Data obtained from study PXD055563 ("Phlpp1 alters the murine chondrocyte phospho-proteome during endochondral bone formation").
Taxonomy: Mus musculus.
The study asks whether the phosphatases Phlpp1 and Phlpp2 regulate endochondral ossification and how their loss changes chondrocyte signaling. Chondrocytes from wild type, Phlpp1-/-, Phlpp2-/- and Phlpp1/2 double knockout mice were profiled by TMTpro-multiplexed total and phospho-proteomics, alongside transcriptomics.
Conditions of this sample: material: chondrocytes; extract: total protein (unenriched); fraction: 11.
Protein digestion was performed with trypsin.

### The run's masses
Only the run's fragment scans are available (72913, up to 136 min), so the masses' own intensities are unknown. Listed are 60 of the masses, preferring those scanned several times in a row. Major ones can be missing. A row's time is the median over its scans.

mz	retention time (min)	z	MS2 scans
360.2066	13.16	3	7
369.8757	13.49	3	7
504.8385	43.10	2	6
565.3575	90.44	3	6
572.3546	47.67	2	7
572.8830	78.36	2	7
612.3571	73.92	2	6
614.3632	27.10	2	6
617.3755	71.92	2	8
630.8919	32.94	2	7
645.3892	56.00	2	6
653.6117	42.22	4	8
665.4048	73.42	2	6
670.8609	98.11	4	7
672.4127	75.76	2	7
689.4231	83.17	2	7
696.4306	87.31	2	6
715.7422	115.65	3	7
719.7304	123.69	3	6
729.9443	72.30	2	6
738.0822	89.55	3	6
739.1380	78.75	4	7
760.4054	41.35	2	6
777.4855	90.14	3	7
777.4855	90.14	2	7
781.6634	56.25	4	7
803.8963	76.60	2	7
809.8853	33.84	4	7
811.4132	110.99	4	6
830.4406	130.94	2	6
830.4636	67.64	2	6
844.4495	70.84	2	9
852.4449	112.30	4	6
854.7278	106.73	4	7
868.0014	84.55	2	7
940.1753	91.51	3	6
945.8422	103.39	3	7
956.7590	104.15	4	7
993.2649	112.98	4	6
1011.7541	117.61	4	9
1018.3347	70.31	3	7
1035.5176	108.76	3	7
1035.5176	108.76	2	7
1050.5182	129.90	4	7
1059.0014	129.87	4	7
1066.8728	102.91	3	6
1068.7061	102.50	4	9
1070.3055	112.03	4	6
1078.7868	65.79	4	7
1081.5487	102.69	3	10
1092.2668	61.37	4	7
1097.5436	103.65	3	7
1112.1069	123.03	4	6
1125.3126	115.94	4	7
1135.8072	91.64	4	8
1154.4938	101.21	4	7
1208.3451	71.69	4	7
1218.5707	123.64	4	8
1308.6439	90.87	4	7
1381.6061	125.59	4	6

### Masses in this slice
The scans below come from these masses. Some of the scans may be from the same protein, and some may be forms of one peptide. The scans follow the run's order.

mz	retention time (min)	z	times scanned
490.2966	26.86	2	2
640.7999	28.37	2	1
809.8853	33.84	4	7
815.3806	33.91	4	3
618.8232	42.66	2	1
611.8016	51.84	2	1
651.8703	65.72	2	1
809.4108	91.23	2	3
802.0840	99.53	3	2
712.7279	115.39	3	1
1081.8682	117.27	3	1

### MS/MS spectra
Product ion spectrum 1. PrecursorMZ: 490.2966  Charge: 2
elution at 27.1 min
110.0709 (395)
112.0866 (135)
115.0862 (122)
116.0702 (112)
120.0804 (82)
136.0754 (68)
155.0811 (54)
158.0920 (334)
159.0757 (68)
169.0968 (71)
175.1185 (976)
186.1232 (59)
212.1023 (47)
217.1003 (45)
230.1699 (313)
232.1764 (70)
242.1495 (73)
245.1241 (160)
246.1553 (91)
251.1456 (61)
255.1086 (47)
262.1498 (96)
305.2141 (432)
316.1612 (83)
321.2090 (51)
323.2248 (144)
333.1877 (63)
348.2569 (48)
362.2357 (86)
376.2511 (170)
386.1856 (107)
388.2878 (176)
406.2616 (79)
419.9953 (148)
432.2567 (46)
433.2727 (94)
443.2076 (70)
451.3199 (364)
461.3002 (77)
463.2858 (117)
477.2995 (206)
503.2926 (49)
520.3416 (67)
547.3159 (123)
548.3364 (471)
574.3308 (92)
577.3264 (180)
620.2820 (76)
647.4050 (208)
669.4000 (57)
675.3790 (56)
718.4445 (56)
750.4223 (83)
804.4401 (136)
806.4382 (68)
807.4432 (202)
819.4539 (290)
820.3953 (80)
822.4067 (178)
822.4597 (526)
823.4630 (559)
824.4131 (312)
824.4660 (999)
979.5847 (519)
Proposed sequence: (+304.21)-TAAVASR [confident]
Annotated peaks: 112.0866 is imm R-17 | 158.0920 is y1-17 | 175.1185 is y1 | 242.1495 is int(AAV) | 245.1241 is y2-17 | 262.1498 is y2 | 305.2141 is tag ion | 316.1612 is y3-17 | 333.1877 is y3 | 406.2616 is b1 | 432.2567 is y4 | 477.2995 is b2 | 503.2926 is y5 | 520.3416 is a3 | 548.3364 is b3 | 574.3308 is y6 | 647.4050 is b4 | 718.4445 is b5 | 979.5847 is p

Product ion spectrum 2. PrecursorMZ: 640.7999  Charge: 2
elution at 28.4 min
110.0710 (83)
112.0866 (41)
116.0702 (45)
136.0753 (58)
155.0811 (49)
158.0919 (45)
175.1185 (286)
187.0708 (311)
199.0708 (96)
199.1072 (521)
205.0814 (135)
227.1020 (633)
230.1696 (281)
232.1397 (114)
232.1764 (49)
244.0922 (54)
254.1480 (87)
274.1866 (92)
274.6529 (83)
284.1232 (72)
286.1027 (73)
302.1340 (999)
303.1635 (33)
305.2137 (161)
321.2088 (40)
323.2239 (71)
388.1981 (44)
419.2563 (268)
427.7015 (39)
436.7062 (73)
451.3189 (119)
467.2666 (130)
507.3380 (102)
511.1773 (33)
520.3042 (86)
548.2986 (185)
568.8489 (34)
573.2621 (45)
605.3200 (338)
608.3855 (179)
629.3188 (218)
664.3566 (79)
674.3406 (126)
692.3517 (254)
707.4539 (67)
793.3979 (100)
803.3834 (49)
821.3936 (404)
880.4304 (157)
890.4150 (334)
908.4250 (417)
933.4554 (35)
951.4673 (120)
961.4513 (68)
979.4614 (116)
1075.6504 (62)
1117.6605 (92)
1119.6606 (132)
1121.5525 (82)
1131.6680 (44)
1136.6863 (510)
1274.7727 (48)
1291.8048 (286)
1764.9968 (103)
Proposed sequence: (+304.21)-NEGSESAPEG [confident]
Annotated peaks: 187.0708 is y2-18 | 199.1072 is int(PE-28) | 205.0814 is y2 | 227.1020 is int(PE) | 284.1232 is y3-18 | 302.1340 is y3 | 305.2137 is tag ion | 419.2563 is b1 | 520.3042 is a2 | 548.2986 is b2 | 605.3200 is b3 | 664.3566 is a4 | 674.3406 is b4-18 | 692.3517 is b4 | 793.3979 is a5 | 803.3834 is b5-18 | 821.3936 is b5 | 880.4304 is a6 | 890.4150 is b6-18 | 908.4250 is b6 | 951.4673 is a7 | 961.4513 is b7-18 | 979.4614 is b7

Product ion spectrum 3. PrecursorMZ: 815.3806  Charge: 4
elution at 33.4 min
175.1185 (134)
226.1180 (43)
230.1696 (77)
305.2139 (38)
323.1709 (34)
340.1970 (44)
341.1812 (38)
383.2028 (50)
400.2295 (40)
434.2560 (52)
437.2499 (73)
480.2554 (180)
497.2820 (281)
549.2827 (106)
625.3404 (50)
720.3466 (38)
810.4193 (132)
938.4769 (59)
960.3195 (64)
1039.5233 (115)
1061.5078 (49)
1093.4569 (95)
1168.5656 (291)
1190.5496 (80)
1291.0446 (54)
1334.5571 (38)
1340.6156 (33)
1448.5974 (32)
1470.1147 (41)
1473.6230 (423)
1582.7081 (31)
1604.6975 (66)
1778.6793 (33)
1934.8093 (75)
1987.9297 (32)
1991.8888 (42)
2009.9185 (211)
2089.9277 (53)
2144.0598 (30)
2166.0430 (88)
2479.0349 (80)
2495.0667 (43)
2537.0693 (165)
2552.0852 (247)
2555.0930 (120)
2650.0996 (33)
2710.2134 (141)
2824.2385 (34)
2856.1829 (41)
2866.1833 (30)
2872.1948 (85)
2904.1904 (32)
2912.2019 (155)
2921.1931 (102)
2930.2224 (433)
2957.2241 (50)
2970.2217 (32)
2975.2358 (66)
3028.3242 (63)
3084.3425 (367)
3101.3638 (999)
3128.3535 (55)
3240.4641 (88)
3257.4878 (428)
Proposed sequence: (+304.21)-EDGNEEDK(+304.21)ENQGDETQGQQPPQR plus a sodium ion in place of a proton (+21.982 Da), site not determined [probable]
Annotated peaks: 175.1185 is y1 | 305.2139 is tag ion | 323.1709 is int(QPP) | 383.2028 is y3-17 | 400.2295 is y3 | 434.2560 is b1 | 480.2554 is y4-17 | 497.2820 is y4 | 549.2827 is b2 | 625.3404 is y5 | 720.3466 is b4 | 810.4193 is y7 | 938.4769 is y8 | 1039.5233 is y9 | 1093.4569 is b7 | 1168.5656 is y10 | 1340.6156 is y12 | 1582.7081 is y14 | 2166.0430 is y16 | 2710.2134 is y21

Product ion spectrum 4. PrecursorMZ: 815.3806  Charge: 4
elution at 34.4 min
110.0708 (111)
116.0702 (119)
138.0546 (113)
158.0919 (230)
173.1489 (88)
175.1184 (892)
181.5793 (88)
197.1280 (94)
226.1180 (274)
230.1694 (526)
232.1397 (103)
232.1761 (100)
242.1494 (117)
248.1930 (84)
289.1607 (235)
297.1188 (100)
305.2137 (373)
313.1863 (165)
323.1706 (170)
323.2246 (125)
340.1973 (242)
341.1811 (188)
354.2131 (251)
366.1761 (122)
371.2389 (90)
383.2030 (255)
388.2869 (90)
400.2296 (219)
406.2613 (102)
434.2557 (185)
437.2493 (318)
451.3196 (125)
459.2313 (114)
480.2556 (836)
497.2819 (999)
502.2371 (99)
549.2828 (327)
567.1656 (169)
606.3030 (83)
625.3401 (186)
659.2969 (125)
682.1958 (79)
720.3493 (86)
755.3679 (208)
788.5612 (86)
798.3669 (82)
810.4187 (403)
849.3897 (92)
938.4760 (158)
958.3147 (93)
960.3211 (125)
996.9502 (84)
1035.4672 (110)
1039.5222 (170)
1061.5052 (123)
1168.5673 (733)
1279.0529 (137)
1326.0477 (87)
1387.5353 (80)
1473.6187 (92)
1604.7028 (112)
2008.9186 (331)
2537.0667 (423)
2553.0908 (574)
The same precursor as scan 3. A modification may sit on another residue here, which would move the fragments between the two sites. The peaks in common include scan 3's y1, y3, y4, y5, y7, y8, y9 and y10.
Proposed sequence: (+304.21)-EDGNEEDK(+304.21)ENQGDETQGQQPPQR and a sodium ion in place of a proton (+21.982 Da), position not fixed by the fragments [probable]
Annotated peaks: 158.0919 is y1-17 | 175.1184 is y1 | 226.1180 is int(QP) | 305.2137 is tag ion | 323.1706 is int(QPP) | 383.2030 is y3-17 | 400.2296 is y3 | 406.2613 is a1 | 434.2557 is b1 | 480.2556 is y4-17 | 497.2819 is y4 | 549.2828 is b2 | 606.3030 is b3 | 625.3401 is y5 | 720.3493 is b4 | 810.4187 is y7 | 849.3897 is b5 | 938.4760 is y8 | 1039.5222 is y9 | 1168.5673 is y10 | 1473.6187 is y13-17 | 1604.7028 is y14

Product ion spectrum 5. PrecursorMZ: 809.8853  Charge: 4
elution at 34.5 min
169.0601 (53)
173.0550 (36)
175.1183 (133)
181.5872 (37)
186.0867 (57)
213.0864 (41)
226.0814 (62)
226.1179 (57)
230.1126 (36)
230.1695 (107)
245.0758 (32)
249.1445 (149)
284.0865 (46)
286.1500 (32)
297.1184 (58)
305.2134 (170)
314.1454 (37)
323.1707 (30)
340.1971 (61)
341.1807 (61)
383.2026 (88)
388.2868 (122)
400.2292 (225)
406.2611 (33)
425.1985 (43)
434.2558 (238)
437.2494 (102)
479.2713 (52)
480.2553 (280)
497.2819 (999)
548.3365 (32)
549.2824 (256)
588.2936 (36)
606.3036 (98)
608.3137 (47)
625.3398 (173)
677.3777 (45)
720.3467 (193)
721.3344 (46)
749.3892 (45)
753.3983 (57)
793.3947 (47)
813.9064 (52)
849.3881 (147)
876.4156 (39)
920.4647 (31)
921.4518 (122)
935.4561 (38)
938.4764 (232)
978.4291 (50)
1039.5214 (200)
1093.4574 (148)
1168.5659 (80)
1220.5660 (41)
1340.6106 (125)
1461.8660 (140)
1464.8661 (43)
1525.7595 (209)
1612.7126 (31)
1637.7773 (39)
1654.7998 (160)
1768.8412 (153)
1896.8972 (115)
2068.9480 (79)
Compared with scan 3, the neutral mass is about 21.98 Da lighter. The peaks in common include scan 3's y1, y3, y4, y5, y8, y9, y10 and y12.
Proposed sequence: (+304.21)-EDGNEEDK(+304.21)ENQGDETQGQQPPQR [confident]
Annotated peaks: 173.0550 is int(DG) | 175.1183 is y1 | 186.0867 is int(QG) | 226.1179 is int(QP) | 230.1126 is int(TQ) | 245.0758 is int(ED) | 249.1445 is y4^2 | 286.1500 is y2-17 | 305.2134 is tag ion | 314.1454 is int(QGQ) | 323.1707 is int(QPP) | 383.2026 is y3-17 | 400.2292 is y3 | 406.2611 is a1 | 434.2558 is b1 | 479.2713 is y4-18 | 480.2553 is y4-17 | 497.2819 is y4 | 548.3365 is int(DK(+304.21)) | 549.2824 is b2 | 588.2936 is b3-18 | 606.3036 is b3 | 608.3137 is y5-17 | 625.3398 is y5 | 677.3777 is int(EDK(+304.21)) | 720.3467 is b4 | 753.3983 is y6 | 793.3947 is y7-17 | 849.3881 is b5 | 876.4156 is b10-17^2 | 921.4518 is y8-17 | 938.4764 is y8 | 978.4291 is b6 | 1039.5214 is y9 | 1093.4574 is b7 | 1168.5659 is y10 | 1340.6106 is y12 | 1525.7595 is b8 | 1637.7773 is b9-17 | 1654.7998 is b9 | 1768.8412 is b10 | 1896.8972 is b11 | 2068.9480 is b13

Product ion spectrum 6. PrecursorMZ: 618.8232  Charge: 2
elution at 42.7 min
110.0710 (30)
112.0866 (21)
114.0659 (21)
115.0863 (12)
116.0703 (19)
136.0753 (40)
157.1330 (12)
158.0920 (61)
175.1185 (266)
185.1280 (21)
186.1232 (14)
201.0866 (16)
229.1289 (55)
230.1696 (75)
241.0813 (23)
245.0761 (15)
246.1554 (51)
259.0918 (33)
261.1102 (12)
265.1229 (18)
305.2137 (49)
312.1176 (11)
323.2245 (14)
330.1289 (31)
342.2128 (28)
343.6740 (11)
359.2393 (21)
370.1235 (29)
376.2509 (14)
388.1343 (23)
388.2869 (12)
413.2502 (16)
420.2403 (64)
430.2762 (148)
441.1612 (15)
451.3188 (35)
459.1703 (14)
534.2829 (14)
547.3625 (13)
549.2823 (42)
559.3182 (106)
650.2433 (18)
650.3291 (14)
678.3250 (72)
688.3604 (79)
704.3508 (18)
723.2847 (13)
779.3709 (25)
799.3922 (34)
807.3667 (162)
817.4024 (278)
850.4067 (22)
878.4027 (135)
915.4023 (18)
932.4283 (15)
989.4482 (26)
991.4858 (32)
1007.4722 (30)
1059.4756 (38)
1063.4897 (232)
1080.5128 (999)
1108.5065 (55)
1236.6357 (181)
Proposed sequence: (+304.21)-DEEEALAR [confident]
Annotated peaks: 112.0866 is imm R-17 | 157.1330 is int(AL-28) | 158.0920 is y1-17 | 175.1185 is y1 | 185.1280 is int(AL) | 201.0866 is int(EA) | 229.1289 is y2-17 | 241.0813 is int(EE-18) | 246.1554 is y2 | 259.0918 is int(EE) | 305.2137 is tag ion | 312.1176 is int(EEA-18) | 330.1289 is int(EEA) | 342.2128 is y3-17 | 359.2393 is y3 | 370.1235 is int(EEE-18) | 388.1343 is int(EEE) | 413.2502 is y4-17 | 420.2403 is b1 | 430.2762 is y4 | 459.1703 is int(EEEA) | 549.2823 is b2 | 559.3182 is y5 | 650.3291 is a3 | 678.3250 is b3 | 688.3604 is y6 | 779.3709 is a4 | 799.3922 is y7-18 | 807.3667 is b4 | 817.4024 is y7 | 850.4067 is a5 | 878.4027 is b5 | 991.4858 is b6 | 1236.6357 is p

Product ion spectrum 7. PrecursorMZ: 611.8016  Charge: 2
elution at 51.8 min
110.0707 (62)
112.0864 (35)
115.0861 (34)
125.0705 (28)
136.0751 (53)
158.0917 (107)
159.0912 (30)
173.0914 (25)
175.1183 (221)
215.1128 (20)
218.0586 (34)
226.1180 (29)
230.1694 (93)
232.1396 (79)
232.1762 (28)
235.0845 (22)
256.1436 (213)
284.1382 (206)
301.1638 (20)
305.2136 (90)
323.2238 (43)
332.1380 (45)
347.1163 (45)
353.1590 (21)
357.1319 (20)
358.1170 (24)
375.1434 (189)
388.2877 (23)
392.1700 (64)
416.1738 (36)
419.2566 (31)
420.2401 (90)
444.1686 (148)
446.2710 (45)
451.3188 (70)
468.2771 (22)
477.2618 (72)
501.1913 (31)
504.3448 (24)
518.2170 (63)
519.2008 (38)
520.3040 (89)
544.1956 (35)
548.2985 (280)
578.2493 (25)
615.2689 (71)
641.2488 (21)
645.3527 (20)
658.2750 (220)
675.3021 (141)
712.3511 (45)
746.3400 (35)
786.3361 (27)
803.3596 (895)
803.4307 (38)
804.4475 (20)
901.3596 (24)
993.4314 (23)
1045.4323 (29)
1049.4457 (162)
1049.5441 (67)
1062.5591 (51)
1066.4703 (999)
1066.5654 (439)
Proposed sequence: (+304.21)-DGAPWC(+57.02)GR [confident]
Annotated peaks: 112.0864 is imm R-17 | 158.0917 is y1-17 | 159.0912 is imm W | 175.1183 is y1 | 215.1128 is y2-17 | 218.0586 is int(C(+57.02)G) | 226.1180 is int(GAP) | 232.1396 is y2 | 256.1436 is int(PW-28) | 284.1382 is int(PW) | 305.2136 is tag ion | 347.1163 is int(WC(+57.02)) | 375.1434 is y3-17 | 392.1700 is y3 | 420.2401 is b1 | 444.1686 is int(PWC(+57.02)) | 477.2618 is b2 | 501.1913 is int(PWC(+57.02)G) | 520.3040 is a3 | 548.2985 is b3 | 578.2493 is y4 | 645.3527 is b4 | 658.2750 is y5-17 | 675.3021 is y5 | 746.3400 is y6 | 786.3361 is y7-17 | 803.3596 is y7

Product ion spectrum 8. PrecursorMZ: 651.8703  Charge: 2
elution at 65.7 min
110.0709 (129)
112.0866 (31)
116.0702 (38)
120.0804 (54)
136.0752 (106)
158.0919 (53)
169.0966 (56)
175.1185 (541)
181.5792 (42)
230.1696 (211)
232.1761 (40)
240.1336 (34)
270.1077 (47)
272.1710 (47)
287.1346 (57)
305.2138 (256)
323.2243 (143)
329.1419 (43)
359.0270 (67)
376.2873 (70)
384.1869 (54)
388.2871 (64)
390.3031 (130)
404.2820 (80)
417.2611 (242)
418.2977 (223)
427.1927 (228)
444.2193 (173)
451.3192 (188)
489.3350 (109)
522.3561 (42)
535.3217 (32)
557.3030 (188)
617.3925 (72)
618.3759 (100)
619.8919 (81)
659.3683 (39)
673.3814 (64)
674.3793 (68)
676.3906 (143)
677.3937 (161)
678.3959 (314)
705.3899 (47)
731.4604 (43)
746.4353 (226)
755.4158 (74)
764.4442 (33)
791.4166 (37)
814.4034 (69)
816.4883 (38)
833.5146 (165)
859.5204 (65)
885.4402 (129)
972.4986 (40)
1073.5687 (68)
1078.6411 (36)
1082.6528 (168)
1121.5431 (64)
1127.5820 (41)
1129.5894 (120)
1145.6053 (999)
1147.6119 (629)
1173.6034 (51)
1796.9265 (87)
Proposed sequence: (+304.21)-LAGAELPGDR [confident]
Annotated peaks: 112.0866 is imm R-17 | 158.0919 is y1-17 | 175.1185 is y1 | 270.1077 is int(PGD) | 305.2138 is tag ion | 390.3031 is a1 | 418.2977 is b1 | 427.1927 is y4-17 | 444.2193 is y4 | 489.3350 is b2 | 557.3030 is y5 | 617.3925 is b4 | 746.4353 is b5 | 814.4034 is y8 | 859.5204 is b6 | 885.4402 is y9
Probably co-isolated: (+304.21)-IAELC(+57.02)DDPK(+304.21)ER, 3+, precursor 652.02. Ions: 618.3759 is b3 | 731.4604 is b4 | 833.5146 is y4 | 1121.5431 is b7

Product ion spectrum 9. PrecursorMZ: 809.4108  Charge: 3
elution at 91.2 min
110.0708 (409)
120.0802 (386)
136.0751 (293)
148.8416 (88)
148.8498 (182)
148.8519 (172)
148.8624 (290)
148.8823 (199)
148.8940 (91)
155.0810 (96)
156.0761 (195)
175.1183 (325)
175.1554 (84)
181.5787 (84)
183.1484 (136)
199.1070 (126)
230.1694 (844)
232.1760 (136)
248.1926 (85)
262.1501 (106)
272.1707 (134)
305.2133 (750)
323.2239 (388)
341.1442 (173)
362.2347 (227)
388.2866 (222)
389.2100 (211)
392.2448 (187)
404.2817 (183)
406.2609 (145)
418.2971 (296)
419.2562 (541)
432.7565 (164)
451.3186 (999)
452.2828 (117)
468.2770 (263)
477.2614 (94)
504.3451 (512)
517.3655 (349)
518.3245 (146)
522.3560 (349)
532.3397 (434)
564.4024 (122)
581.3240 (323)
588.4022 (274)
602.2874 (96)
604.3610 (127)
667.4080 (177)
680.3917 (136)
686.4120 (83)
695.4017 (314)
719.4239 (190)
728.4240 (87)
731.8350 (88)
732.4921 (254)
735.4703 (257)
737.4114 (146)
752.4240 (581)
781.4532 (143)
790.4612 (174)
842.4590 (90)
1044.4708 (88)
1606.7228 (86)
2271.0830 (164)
Proposed sequence: no reliable match

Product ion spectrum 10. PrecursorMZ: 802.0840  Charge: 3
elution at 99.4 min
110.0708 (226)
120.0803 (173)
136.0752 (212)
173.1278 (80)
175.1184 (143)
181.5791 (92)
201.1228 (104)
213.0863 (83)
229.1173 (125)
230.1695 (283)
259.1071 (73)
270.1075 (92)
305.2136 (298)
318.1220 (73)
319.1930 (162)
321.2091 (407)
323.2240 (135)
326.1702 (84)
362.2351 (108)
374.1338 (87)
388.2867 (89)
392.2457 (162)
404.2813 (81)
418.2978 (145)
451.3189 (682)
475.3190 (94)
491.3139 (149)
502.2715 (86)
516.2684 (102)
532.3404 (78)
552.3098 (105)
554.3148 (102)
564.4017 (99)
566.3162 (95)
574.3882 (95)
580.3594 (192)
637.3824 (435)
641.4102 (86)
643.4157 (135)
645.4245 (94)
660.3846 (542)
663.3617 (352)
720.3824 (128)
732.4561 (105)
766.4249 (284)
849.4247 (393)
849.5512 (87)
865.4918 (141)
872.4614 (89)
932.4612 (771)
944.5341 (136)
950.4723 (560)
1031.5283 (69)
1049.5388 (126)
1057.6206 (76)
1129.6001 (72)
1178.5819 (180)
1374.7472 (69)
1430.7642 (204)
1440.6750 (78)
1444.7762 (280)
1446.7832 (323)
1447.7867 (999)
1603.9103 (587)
Proposed sequence: (+304.21)-SVGDGETVEFDVVEGEK(+304.21) [confident]
Annotated peaks: 120.0803 is imm F | 305.2136 is tag ion | 319.1930 is y3^2 | 392.2457 is b1 | 451.3189 is y1 | 491.3139 is b2 | 580.3594 is y2 | 637.3824 is y3 | 663.3617 is b4 | 720.3824 is b5 | 766.4249 is y4 | 849.4247 is b6 | 865.4918 is y5 | 932.4612 is b7-18 | 950.4723 is b7 | 1031.5283 is b8-18 | 1049.5388 is b8 | 1178.5819 is b9 | 1440.6750 is b11

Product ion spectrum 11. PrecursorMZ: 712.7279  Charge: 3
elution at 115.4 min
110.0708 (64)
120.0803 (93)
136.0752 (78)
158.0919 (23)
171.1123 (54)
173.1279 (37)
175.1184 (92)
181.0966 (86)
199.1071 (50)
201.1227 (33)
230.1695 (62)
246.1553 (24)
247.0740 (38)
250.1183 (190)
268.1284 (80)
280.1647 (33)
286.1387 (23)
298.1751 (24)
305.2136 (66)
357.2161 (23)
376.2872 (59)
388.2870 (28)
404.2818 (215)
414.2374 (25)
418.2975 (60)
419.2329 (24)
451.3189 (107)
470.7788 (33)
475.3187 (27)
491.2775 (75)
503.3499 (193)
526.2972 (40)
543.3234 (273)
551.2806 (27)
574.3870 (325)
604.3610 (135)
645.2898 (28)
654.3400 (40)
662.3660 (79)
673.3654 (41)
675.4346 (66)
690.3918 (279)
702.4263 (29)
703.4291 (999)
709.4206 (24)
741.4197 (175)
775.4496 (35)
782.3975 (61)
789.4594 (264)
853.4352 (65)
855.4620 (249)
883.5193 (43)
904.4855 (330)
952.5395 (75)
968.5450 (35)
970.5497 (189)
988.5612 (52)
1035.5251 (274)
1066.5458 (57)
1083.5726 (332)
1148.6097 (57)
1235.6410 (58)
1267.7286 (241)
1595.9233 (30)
Proposed sequence: (+304.21)-VVAEPTSLMDVFPTVAR [confident]
Annotated peaks: 120.0803 is imm F | 158.0919 is y1-17 | 171.1123 is int(VA) | 173.1279 is int(SL-28) | 175.1184 is y1 | 181.0966 is int(PT-18) | 199.1071 is int(PT) | 201.1227 is int(SL) | 246.1553 is y2 | 247.0740 is int(MD) | 268.1284 is int(PTS-18) | 280.1647 is int(PTV-18) | 286.1387 is int(PTS) | 298.1751 is int(PTV) | 305.2136 is tag ion | 376.2872 is a1 | 404.2818 is b1 | 503.3499 is b2 | 526.2972 is y5-17 | 543.3234 is y5 | 574.3870 is b3 | 645.2898 is int(PTSLMD) | 673.3654 is y6-17 | 675.4346 is a4 | 690.3918 is y6 | 703.4291 is b4 | 789.4594 is y7 | 883.5193 is b6-18 | 904.4855 is y8 | 970.5497 is b7-18 | 988.5612 is b7 | 1035.5251 is y9 | 1148.6097 is y10 | 1235.6410 is y11

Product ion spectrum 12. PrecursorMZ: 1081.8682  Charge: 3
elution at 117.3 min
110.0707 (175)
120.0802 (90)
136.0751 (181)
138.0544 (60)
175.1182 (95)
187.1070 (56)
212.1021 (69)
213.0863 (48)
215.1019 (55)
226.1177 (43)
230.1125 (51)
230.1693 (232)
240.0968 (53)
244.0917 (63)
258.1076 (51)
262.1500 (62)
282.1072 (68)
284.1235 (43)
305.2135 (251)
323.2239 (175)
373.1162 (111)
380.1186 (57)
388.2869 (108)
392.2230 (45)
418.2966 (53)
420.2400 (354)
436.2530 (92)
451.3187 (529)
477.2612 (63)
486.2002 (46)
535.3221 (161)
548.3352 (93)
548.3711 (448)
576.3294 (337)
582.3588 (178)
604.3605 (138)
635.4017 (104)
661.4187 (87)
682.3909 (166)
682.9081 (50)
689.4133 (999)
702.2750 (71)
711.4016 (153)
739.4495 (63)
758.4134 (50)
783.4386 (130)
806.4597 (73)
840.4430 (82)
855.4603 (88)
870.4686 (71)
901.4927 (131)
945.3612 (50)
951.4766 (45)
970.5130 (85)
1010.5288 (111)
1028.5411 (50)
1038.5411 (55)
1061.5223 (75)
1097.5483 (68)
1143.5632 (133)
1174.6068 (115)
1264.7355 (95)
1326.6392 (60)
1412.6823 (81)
Proposed sequence: (+304.21)-N(+0.98)GVLPDC(+57.02)LTDGADVVSDLEQEEMK(+304.21) [confident]
Annotated peaks: 187.1070 is int(VS) | 213.0863 is int(PD) | 215.1019 is int(DV) | 230.1125 is int(EQ-28) | 240.0968 is int(EQ-18) | 244.0917 is int(DGA) | 258.1076 is int(EQ) | 305.2135 is tag ion | 373.1162 is int(PDC(+57.02)) | 420.2400 is b1 | 451.3187 is y1 | 477.2612 is b2 | 486.2002 is int(LPDC(+57.02)) | 548.3352 is a3 | 576.3294 is b3 | 582.3588 is y2 | 661.4187 is a4 | 689.4133 is b4 | 702.2750 is int(PDC(+57.02)LTD) | 711.4016 is y3 | 840.4430 is y4 | 901.4927 is b6 | 951.4766 is y5-17 | 1061.5223 is b7 | 1097.5483 is y6 | 1174.6068 is b8 | 1412.6823 is y9

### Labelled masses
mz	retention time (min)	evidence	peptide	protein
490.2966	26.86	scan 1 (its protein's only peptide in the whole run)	(+304.21)-TAAVASR	Atl3 (or a close relative) (rests on one peptide)
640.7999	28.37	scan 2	(+304.21)-NEGSESAPEG	Ybx1
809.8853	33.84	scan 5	(+304.21)-EDGNEEDK(+304.21)ENQGDETQGQQPPQR	Ybx1
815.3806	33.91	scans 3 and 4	(+304.21)-EDGNEEDK(+304.21)ENQGDETQGQQPPQR with a sodium ion in place of a proton (+21.982 Da) (unlocalised)	Ybx1
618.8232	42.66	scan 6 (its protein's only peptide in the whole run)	(+304.21)-DEEEALAR	Cwf19l1 (rests on one peptide)
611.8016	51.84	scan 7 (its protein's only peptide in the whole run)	(+304.21)-DGAPWC(+57.02)GR	Lmcd1 (rests on one peptide)
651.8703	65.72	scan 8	(+304.21)-LAGAELPGDR	Sts
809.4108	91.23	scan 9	not assigned	-
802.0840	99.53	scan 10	(+304.21)-SVGDGETVEFDVVEGEK(+304.21)	Ybx1 (or a close relative)
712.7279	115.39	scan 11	(+304.21)-VVAEPTSLMDVFPTVAR	Sts
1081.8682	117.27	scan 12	(+304.21)-N(+0.98)GVLPDC(+57.02)LTDGADVVSDLEQEEMK(+304.21)	Cfap36

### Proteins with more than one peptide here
- Scans 2, 3, 4, 5 and 10: 3 peptides of Y-box-binding protein 1 (Ybx1, P62960). These scans cover residues 100-116, 169-178 and 255-277 of its 322 residues. 1 of the peptides could also come from a close relative.
- Scans 8 and 11: 2 peptides of Steryl-sulfatase (Sts, P50427). These scans cover residues 401-427 of its 624 residues.